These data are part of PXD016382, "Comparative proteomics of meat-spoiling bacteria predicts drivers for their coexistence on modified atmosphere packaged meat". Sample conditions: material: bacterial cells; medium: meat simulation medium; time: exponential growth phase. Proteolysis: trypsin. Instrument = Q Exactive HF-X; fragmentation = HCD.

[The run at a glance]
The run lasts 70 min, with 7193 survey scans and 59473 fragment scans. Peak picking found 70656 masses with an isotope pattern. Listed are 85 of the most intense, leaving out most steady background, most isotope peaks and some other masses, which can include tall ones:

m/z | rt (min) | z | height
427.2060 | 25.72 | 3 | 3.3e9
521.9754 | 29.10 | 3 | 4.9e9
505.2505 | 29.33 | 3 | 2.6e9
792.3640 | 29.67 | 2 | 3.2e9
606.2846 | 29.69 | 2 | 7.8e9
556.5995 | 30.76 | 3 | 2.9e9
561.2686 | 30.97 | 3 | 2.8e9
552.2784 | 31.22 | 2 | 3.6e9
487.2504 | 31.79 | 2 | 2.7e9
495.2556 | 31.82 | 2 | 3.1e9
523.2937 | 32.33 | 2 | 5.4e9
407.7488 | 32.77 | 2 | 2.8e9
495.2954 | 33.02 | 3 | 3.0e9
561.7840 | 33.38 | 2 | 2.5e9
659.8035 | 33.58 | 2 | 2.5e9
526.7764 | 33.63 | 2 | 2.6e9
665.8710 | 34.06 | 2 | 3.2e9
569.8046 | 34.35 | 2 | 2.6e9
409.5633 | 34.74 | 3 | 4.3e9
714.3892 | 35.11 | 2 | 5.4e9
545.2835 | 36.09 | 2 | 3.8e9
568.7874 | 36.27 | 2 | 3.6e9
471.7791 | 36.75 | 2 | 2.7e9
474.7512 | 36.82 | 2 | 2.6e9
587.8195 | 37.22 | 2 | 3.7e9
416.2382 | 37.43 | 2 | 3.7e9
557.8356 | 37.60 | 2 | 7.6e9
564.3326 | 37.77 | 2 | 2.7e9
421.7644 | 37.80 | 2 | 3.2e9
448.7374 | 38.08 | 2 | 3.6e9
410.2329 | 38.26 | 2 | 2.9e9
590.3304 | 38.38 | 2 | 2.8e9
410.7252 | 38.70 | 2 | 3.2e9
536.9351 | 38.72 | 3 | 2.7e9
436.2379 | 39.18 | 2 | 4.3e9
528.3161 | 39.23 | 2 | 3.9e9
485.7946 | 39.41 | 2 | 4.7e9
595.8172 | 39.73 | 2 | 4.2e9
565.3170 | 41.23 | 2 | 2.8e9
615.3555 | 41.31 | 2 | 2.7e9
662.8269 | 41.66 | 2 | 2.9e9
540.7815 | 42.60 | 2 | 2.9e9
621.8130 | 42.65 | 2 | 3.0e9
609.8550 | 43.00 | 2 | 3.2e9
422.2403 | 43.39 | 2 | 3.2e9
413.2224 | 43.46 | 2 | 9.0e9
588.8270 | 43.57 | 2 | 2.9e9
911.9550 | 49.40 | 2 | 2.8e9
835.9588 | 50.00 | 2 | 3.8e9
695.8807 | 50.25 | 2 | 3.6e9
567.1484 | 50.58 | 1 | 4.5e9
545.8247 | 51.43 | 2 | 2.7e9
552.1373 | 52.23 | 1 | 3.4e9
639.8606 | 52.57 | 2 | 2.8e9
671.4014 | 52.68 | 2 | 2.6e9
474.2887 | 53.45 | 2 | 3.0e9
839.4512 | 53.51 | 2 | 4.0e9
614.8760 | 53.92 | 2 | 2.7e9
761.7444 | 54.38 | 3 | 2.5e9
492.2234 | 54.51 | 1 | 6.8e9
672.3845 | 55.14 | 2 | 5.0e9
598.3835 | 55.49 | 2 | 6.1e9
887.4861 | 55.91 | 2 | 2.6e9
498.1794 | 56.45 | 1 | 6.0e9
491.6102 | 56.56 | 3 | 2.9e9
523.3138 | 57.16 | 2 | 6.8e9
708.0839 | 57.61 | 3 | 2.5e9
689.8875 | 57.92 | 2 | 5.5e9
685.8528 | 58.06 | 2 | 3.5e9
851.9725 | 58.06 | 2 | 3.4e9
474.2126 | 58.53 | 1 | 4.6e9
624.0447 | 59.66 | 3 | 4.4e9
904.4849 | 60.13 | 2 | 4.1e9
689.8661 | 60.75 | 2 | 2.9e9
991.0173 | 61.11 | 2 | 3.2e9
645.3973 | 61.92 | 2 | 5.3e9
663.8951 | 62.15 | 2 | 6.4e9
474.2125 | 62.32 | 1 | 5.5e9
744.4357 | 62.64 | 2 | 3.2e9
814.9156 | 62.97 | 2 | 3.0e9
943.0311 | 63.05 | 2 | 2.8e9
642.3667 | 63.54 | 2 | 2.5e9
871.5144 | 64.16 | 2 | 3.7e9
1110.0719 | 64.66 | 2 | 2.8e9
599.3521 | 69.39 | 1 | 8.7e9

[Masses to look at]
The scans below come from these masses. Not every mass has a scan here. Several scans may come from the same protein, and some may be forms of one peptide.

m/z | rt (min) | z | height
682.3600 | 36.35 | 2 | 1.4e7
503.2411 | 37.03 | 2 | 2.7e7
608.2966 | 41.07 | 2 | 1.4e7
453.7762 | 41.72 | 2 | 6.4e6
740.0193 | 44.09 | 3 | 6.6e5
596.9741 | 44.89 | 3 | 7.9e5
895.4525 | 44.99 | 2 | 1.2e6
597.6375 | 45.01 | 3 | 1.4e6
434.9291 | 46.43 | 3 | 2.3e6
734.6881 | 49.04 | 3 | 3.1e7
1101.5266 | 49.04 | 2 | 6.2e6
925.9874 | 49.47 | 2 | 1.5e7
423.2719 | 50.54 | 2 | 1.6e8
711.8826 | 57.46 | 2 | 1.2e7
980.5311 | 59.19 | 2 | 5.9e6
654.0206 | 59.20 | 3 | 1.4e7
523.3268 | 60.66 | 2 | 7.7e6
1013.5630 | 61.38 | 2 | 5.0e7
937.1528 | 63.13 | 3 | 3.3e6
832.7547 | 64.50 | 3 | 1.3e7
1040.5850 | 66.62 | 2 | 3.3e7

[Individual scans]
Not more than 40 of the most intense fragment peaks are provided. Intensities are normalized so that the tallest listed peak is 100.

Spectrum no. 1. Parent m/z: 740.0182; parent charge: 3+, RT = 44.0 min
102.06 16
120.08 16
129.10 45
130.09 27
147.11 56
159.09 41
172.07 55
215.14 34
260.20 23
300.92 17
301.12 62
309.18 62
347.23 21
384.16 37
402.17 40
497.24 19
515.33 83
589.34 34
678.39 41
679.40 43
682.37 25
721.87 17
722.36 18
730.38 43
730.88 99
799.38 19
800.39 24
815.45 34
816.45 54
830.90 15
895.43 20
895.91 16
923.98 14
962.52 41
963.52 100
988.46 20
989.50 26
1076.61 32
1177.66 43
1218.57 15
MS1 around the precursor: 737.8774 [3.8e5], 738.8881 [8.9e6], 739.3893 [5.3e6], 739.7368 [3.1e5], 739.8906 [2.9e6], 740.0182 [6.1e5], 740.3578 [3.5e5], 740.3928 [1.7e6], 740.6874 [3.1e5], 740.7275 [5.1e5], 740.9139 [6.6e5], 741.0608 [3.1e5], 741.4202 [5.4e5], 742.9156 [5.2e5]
Proposed peptides: {"ELWEESGRYETYGPNLM(+15.99)K": "60%"}
Peak identities: 102.06 [a1], 130.09 [y1-NH3], 147.11 [y1], 159.09 [W immonium], 215.14 [a2], 830.90 [y14²⁺], 988.46 [y16²⁺]

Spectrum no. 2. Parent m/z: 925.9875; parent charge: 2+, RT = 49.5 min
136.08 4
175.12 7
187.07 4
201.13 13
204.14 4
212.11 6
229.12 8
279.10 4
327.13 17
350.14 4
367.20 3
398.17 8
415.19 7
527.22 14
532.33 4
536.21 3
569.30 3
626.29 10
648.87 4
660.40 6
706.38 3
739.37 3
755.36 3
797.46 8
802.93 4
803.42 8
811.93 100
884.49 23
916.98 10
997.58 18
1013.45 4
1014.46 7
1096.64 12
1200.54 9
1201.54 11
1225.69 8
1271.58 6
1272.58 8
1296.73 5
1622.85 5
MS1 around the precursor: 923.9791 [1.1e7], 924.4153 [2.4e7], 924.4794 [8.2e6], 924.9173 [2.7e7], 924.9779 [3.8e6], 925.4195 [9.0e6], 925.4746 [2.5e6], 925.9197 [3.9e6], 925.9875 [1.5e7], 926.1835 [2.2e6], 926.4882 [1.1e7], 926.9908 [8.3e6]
Proposed peptides: {"EVPNDAEVISHQMLLR": "99%"}
Peak identities: 175.12 [y1], 201.13 [a2], 212.11 [internal PN], 229.12 [b2], 327.13 [internal PND], 398.17 [internal PNDA], 527.22 [internal PNDAE], 532.33 [y4], 626.29 [b6], 648.87 [y11²⁺], 660.40 [y5], 706.38 [y12²⁺], 797.46 [y6], 802.93 [y14-H2O²⁺], 803.42 [y14-NH3²⁺], 811.93 [y14²⁺], 884.49 [y7], 916.98 [parent-H2O²⁺], 997.58 [y8], 1096.64 [y9], 1225.69 [y10], 1296.73 [y11], 1622.85 [y14]
Probable co-eluting peptide: ADIDYAWEEADTTYGK/2 at m/z 924.42, with 187.07 [b2], 204.14 [y2], 367.20 [y3], 415.19 [b4], 569.30 [y5], 1013.45 [y9]

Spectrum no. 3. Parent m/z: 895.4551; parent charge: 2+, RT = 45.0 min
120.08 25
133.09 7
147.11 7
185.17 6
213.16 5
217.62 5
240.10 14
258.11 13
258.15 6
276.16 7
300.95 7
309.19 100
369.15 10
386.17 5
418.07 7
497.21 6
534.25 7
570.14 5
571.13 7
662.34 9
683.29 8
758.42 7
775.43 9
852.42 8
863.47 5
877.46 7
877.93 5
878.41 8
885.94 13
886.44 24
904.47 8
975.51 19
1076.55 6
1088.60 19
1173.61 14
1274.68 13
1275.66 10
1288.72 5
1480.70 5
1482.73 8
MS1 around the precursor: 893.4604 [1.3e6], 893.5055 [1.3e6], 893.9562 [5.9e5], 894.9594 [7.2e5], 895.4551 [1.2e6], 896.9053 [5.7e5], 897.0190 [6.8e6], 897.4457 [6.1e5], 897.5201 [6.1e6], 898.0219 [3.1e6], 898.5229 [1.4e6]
Proposed peptides: {"EQEQWLAEIKEEEK via the M+1 peak": "99%"}
Peak identities: 147.11 [y1], 240.10 [b2-H2O], 258.11 [b2], 258.15 [y2-H2O], 276.16 [y2], 369.15 [b3-H2O], 386.17 [internal QEQ], 497.21 [b4-H2O], 534.25 [y4], 662.34 [y5], 683.29 [b5-H2O], 775.43 [y6], 885.94 [parent-H2O²⁺], 886.44 [parent-H2O²⁺ iso1], 904.47 [y7], 975.51 [y8], 1088.60 [y9], 1274.68 [y10]

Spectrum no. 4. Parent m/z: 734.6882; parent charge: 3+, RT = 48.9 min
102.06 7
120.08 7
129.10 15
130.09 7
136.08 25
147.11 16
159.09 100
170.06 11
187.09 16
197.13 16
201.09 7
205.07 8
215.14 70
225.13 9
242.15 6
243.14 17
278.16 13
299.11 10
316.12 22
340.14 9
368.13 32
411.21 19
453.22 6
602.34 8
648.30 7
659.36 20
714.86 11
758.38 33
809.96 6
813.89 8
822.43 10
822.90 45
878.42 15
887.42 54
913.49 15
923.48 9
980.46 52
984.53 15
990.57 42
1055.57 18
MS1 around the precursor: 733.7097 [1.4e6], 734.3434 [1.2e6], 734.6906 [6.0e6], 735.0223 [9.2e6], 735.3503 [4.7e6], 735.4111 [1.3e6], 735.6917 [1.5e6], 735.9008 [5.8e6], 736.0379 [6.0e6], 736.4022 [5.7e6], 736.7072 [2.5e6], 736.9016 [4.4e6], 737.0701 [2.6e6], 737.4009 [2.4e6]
Proposed peptides: {"ELWEESGRYETYGPNLMK": "99%"}
Peak identities: 102.06 [a1], 129.10 [y1-H2O], 130.09 [y1-NH3], 136.08 [Y immonium], 147.11 [y1], 159.09 [W immonium], 215.14 [a2], 225.13 [b2-H2O], 243.14 [b2], 278.16 [y2], 411.21 [b3-H2O], 602.34 [y5], 659.36 [y6], 714.86 [y12²⁺], 758.38 [y13²⁺], 813.89 [y14-H2O²⁺], 822.43 [y7], 822.90 [y14²⁺], 878.42 [y15-H2O²⁺], 887.42 [y15²⁺], 923.48 [y8], 980.46 [y16²⁺]

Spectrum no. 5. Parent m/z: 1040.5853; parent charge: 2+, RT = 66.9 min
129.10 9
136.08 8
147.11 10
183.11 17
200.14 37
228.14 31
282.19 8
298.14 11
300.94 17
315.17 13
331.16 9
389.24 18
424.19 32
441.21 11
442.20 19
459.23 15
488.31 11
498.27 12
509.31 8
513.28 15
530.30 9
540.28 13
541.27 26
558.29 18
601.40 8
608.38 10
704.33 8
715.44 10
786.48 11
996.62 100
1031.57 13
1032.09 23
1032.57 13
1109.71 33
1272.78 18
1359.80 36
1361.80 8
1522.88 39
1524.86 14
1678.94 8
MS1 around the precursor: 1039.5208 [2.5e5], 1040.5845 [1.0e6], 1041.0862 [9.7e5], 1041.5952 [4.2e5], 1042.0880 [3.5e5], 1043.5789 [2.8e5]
Proposed peptides: {"QVSSGVYSYLPLANLVLEK": "99%"}
Peak identities: 129.10 [y1-H2O], 136.08 [Y immonium], 147.11 [y1], 200.14 [a2], 228.14 [b2], 282.19 [internal PLA], 298.14 [b3-NH3], 315.17 [b3], 331.16 [internal VSSG], 389.24 [y3], 441.21 [b5-H2O], 442.20 [b5-NH3], 459.23 [b5], 488.31 [y4], 509.31 [internal PLANL], 530.30 [a6], 540.28 [b6-H2O], 541.27 [b6-NH3], 558.29 [b6], 601.40 [y5], 608.38 [internal PLANLV], 715.44 [y6], 786.48 [y7], 996.62 [y9], 1031.57 [parent-H2O²⁺], 1109.71 [y10], 1272.78 [y11], 1359.80 [y12], 1522.88 [y13]

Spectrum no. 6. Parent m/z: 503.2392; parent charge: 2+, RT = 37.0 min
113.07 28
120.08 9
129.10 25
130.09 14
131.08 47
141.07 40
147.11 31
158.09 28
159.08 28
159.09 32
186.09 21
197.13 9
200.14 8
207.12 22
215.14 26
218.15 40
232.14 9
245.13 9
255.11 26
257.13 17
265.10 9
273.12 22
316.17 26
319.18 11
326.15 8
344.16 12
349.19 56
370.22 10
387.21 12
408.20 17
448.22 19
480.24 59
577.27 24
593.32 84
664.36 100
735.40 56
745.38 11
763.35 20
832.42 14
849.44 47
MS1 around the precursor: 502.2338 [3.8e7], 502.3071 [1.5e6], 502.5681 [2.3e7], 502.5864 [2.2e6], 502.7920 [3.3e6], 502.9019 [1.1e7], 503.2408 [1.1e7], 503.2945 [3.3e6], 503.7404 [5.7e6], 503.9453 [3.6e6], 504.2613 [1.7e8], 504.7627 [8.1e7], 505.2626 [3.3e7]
Proposed peptides: {"ELWEESGR": "90%"}
Peak identities: 158.09 [y1-NH3], 159.09 [W immonium], 215.14 [a2], 232.14 [y2], 319.18 [y3], 448.22 [y4], 577.27 [y5], 763.35 [y6]

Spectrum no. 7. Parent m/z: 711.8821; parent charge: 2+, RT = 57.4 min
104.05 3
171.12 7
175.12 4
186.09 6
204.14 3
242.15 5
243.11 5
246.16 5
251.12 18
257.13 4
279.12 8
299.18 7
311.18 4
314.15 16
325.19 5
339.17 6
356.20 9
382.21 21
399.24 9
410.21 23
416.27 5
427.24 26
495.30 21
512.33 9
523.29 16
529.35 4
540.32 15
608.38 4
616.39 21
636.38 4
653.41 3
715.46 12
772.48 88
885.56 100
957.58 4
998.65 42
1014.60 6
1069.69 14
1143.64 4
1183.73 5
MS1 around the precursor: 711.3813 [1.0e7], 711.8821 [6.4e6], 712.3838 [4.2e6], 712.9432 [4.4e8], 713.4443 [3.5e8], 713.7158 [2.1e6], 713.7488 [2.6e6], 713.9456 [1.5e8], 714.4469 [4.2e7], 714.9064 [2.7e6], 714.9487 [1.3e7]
Proposed peptides: {"MFEGPLTESILGK via the M+1 peak": "75%"}
Peak identities: 104.05 [M immonium], 204.14 [y2], 251.12 [a2], 279.12 [b2], 957.58 [y9], 1014.60 [y10], 1143.64 [y11]

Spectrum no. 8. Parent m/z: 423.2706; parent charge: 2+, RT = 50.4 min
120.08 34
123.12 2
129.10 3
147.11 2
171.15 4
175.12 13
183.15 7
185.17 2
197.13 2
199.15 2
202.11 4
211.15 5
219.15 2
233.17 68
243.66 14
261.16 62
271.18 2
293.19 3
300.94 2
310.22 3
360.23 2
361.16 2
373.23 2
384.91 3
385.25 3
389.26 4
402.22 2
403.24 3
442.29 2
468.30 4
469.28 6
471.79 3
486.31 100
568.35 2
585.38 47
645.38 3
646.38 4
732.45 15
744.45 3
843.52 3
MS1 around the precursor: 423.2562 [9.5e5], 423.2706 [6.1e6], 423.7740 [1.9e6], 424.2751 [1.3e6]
Proposed peptides: {"LFVPTLR": "99%"}
Peak identities: 120.08 [F immonium], 175.12 [y1], 197.13 [internal VP], 233.17 [a2], 243.66 [y4²⁺], 261.16 [b2], 271.18 [y2-NH3], 293.19 [y5²⁺], 360.23 [b3], 389.26 [y3], 468.30 [y4-H2O], 469.28 [y4-NH3], 486.31 [y4], 568.35 [y5-NH3], 585.38 [y5], 732.45 [y6]

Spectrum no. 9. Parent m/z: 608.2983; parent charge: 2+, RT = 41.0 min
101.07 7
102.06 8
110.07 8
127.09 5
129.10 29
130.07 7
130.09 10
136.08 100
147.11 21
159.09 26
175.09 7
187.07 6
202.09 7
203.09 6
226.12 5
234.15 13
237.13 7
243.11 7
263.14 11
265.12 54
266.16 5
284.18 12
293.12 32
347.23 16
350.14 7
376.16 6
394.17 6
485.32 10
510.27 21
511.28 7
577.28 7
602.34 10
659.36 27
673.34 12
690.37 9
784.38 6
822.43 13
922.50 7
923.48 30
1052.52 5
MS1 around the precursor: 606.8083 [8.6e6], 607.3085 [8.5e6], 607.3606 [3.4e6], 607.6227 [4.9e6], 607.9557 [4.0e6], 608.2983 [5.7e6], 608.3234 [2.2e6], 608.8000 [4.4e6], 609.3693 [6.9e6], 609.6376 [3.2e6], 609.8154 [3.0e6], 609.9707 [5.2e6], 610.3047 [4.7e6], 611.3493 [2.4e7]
Against scan 4, this peptide measures about 986.46 Da lighter. Shared peaks include scan 4's y1, y5, y6, y7 and y8.
Proposed peptides: {"YETYGPNLMK": "99%"}
Peak identities: 102.06 [E immonium], 129.10 [y1-H2O], 130.09 [y1-NH3], 136.08 [Y immonium], 147.11 [y1], 265.12 [a2], 293.12 [b2], 376.16 [b3-H2O], 394.17 [b3], 602.34 [y5], 659.36 [y6], 822.43 [y7], 923.48 [y8], 1052.52 [y9]

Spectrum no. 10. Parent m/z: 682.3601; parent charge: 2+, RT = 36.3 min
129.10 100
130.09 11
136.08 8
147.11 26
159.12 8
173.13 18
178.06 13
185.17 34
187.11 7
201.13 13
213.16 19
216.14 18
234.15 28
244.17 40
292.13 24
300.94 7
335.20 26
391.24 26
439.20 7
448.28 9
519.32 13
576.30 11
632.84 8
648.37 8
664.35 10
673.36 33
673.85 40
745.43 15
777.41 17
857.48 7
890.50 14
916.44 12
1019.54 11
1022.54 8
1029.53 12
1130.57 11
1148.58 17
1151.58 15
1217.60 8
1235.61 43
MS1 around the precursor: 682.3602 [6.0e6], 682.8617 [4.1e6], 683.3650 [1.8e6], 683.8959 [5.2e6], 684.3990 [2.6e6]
Proposed peptides: {"KSEELEEALTSK": "99%"}
Peak identities: 129.10 [y1-H2O], 130.09 [y1-NH3], 147.11 [y1], 216.14 [b2], 234.15 [y2], 335.20 [y3], 448.28 [y4], 519.32 [y5], 648.37 [y6], 673.36 [parent-H2O²⁺], 673.85 [parent-NH3²⁺], 777.41 [y7], 890.50 [y8], 916.44 [b8], 1019.54 [y9], 1029.53 [b9], 1130.57 [b10], 1148.58 [y10], 1217.60 [b11], 1235.61 [y11]

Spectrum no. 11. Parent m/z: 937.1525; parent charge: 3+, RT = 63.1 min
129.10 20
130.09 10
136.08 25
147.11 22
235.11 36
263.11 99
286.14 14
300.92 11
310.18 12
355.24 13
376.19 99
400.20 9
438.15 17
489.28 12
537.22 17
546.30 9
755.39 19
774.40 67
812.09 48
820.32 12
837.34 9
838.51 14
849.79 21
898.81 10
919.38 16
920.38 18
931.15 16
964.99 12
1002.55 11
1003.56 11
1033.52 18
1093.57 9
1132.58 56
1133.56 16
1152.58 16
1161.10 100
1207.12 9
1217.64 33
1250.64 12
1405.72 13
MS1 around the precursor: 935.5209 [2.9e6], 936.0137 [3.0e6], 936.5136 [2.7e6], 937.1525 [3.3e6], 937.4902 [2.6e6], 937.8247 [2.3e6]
Proposed peptides: {"DFLLGPTHEEAFTTLIRDEINSYK": "90%"}
Peak identities: 129.10 [y1-H2O], 130.09 [y1-NH3], 136.08 [Y immonium], 147.11 [y1], 235.11 [a2], 263.11 [b2], 310.18 [y2], 376.19 [b3], 489.28 [b4], 546.30 [b5], 812.09 [y21³⁺], 849.79 [y22³⁺], 898.81 [y23³⁺], 931.15 [parent-H2O³⁺], 964.99 [y16²⁺], 1033.52 [y17²⁺], 1093.57 [b19²⁺], 1132.58 [y19²⁺], 1152.58 [y20-NH3²⁺], 1161.10 [y20²⁺], 1207.12 [b21²⁺], 1217.64 [y21²⁺], 1250.64 [b22²⁺]

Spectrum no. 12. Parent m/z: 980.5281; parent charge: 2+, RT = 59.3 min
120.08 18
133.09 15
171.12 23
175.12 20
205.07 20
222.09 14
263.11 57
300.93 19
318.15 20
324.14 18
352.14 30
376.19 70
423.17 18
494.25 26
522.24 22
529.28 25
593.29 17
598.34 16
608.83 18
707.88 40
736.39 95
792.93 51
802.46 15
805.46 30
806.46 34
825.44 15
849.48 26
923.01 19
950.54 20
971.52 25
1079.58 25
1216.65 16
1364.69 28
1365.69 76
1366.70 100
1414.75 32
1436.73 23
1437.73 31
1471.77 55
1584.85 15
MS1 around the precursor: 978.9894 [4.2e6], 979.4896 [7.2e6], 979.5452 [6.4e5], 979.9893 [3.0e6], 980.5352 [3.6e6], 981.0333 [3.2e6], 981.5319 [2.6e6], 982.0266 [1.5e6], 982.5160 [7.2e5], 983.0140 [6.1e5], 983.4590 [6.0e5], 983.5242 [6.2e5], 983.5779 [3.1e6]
Against scan 11, this peptide measures about 849.39 Da lighter. The peaks in common include that scan's b2 and b3. Shifted by that mass, divided by the ion's charge: that scan's y17²⁺ to 608.83 (y10²⁺ here), y19²⁺ to 707.88 (y12²⁺ here), y20²⁺ to 736.39 (y13²⁺ here), y21²⁺ to 792.93 (y14²⁺ here).
Proposed peptides: {"DFLLGPTHEEAFTTLIR": "99%"}
Peak identities: 120.08 [F immonium], 171.12 [internal LG], 175.12 [y1], 263.11 [b2], 376.19 [b3], 608.83 [y10²⁺], 707.88 [y12²⁺], 736.39 [y13²⁺], 792.93 [y14²⁺], 849.48 [y15²⁺], 923.01 [y16²⁺], 950.54 [y8], 971.52 [parent-H2O²⁺], 1079.58 [y9], 1216.65 [y10], 1414.75 [y12], 1471.77 [y13], 1584.85 [y14]

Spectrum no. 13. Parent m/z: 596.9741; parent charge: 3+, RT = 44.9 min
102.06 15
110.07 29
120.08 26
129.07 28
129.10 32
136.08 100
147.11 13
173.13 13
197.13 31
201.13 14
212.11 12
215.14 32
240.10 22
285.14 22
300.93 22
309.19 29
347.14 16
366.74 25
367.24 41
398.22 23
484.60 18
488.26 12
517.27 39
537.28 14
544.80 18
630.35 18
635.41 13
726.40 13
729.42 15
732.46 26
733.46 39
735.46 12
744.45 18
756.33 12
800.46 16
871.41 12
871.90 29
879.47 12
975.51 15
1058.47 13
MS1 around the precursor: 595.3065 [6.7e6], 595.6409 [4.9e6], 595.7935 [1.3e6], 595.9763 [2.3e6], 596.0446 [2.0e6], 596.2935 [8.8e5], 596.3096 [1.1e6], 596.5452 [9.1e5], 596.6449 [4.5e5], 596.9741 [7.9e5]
Proposed peptides: no peptide assigned

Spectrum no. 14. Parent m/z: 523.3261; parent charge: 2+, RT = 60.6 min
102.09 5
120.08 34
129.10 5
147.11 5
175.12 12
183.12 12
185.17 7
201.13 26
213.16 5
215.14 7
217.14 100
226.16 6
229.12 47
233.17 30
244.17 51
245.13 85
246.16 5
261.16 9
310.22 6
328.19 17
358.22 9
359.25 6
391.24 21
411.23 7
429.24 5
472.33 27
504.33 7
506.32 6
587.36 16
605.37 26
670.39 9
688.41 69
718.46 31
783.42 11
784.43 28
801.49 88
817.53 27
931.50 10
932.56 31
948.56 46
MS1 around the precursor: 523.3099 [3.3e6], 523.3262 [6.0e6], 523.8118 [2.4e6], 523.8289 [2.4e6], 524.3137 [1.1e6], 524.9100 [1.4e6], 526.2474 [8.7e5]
Proposed peptides: {"IDVLTLFPK": "99%"}
Peak identities: 120.08 [F immonium], 129.10 [y1-H2O], 147.11 [y1], 201.13 [a2], 226.16 [y2-H2O], 229.12 [b2], 244.17 [y2], 328.19 [b3], 391.24 [y3], 429.24 [internal DVLT], 504.33 [y4], 587.36 [y5-H2O], 605.37 [y5], 718.46 [y6], 817.53 [y7], 932.56 [y8]
Probable co-eluting peptide: PFITDILAR/2 at m/z 523.31, with 175.12 [y1], 245.13 [b2], 246.16 [y2], 358.22 [b3], 359.25 [y3], 472.33 [y4], 688.41 [y6], 801.49 [y7], 948.56 [y8]

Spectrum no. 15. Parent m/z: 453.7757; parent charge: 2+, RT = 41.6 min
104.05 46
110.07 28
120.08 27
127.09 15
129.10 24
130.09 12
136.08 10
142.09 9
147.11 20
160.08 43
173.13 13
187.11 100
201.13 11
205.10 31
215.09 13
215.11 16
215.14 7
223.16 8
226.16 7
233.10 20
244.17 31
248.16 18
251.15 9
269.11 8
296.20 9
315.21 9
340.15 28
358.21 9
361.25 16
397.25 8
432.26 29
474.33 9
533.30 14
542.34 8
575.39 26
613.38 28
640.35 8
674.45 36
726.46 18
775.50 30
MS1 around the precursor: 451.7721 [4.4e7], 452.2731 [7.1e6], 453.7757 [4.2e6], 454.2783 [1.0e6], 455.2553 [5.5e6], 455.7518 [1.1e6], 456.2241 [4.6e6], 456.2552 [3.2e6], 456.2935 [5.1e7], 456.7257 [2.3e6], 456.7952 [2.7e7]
Proposed peptides: {"MTVTIITK": "99%"}
Peak identities: 104.05 [M immonium], 129.10 [y1-H2O], 130.09 [y1-NH3], 147.11 [y1], 205.10 [a2], 215.09 [b2-H2O], 233.10 [b2], 248.16 [y2], 361.25 [y3], 474.33 [y4], 575.39 [y5], 674.45 [y6], 775.50 [y7]

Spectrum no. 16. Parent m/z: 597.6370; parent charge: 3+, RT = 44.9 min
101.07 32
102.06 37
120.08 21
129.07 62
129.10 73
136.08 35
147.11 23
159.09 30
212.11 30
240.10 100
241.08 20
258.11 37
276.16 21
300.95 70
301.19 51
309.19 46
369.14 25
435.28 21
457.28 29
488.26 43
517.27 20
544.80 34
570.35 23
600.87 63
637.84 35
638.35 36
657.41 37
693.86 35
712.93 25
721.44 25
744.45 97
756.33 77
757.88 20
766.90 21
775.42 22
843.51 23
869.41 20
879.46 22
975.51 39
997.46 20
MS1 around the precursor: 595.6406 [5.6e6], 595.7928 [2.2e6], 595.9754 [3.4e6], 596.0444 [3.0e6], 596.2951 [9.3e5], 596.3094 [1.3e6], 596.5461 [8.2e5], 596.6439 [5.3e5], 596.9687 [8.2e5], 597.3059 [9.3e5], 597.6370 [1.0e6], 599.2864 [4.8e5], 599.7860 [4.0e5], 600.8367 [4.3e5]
Proposed peptides: {"EQEQWLAEIKEEEK via the M+2 peak": "98%"}
Peak identities: 101.07 [Q immonium], 102.06 [a1], 129.10 [y1-H2O], 147.11 [y1], 159.09 [W immonium], 240.10 [b2-H2O], 241.08 [b2-NH3], 258.11 [b2], 276.16 [y2], 369.14 [b3-H2O], 488.26 [y8²⁺], 544.80 [y9²⁺], 637.84 [y10²⁺], 757.88 [y12-NH3²⁺], 775.42 [y6], 975.51 [y8]

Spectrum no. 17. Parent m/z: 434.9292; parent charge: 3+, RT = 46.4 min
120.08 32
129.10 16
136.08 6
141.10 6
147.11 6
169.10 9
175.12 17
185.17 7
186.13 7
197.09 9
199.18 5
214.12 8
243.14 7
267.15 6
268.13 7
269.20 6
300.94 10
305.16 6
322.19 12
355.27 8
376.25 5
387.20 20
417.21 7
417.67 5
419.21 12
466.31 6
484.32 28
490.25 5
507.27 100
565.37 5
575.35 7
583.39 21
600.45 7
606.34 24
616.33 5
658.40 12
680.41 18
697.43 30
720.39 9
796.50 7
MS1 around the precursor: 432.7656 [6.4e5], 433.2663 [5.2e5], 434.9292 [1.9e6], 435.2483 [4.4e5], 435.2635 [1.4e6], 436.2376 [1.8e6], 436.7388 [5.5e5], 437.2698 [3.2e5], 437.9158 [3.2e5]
Proposed peptides: {"KLLEVNVANFR": "99%"}
Peak identities: 120.08 [F immonium], 175.12 [y1], 186.13 [internal VN-CO], 214.12 [internal VN], 243.14 [internal LE], 305.16 [y2-NH3], 322.19 [y2], 355.27 [b3], 419.21 [y3-NH3], 466.31 [b4-H2O], 484.32 [b4], 490.25 [y4-NH3], 507.27 [y4], 583.39 [b5], 606.34 [y5], 680.41 [b6-NH3], 697.43 [b6], 720.39 [y6], 796.50 [b7]

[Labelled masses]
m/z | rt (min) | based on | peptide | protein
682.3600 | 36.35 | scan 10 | KSEELEEALTSK | YitT family protein (A0A2R8A155)
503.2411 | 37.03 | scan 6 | ELWEESGR | proS
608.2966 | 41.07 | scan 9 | YETYGPNLMK | proS
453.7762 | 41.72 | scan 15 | MTVTIITK | YitT family protein (A0A2R8A155)
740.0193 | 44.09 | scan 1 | ELWEESGRYETYGPNLM(+15.99)K (uncertain) | proS, if the peptide is right
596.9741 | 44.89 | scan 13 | no label | -
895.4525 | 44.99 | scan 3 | EQEQWLAEIKEEEK via the M+1 peak | trmD
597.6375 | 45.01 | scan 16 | EQEQWLAEIKEEEK via the M+2 peak | trmD
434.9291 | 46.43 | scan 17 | KLLEVNVANFR | trmD
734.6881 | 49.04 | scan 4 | ELWEESGRYETYGPNLMK | proS
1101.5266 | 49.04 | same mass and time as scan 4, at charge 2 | ELWEESGRYETYGPNLMK | proS
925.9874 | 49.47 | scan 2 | EVPNDAEVISHQMLLR | proS
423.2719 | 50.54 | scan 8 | LFVPTLR | proS
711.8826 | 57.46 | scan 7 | MFEGPLTESILGK via the M+1 peak (uncertain) | trmD, if the peptide is right
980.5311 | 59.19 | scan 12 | DFLLGPTHEEAFTTLIR | proS
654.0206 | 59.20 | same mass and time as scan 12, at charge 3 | DFLLGPTHEEAFTTLIR | proS
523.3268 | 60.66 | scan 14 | IDVLTLFPK | trmD
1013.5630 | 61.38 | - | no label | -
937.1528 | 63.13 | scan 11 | DFLLGPTHEEAFTTLIRDEINSYK | proS
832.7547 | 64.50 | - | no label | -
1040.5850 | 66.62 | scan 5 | QVSSGVYSYLPLANLVLEK | proS

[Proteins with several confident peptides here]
- Scans 2, 4, 5, 6, 8, 9, 11 and 12: 8 peptides of Proline--tRNA ligase (proS, A0A7Z8G4K5). These scans cover residues 6-28, 34-52, 78-95 and 103-126 of its 568 residues. Scan 1 may belong here too.
- Scans 3, 14, 16 and 17: 3 peptides of tRNA (guanine-N(1)-)-methyltransferase (trmD, A0A7Z8CY75). These scans cover residues 3-11, 29-39 and 232-245 of its 245 residues. Scan 7 may belong here too.
- Scans 10 and 15: 2 peptides of YitT family protein (CKN69_10580, A0A2R8A155). These scans cover residues 211-230 of its 293 residues.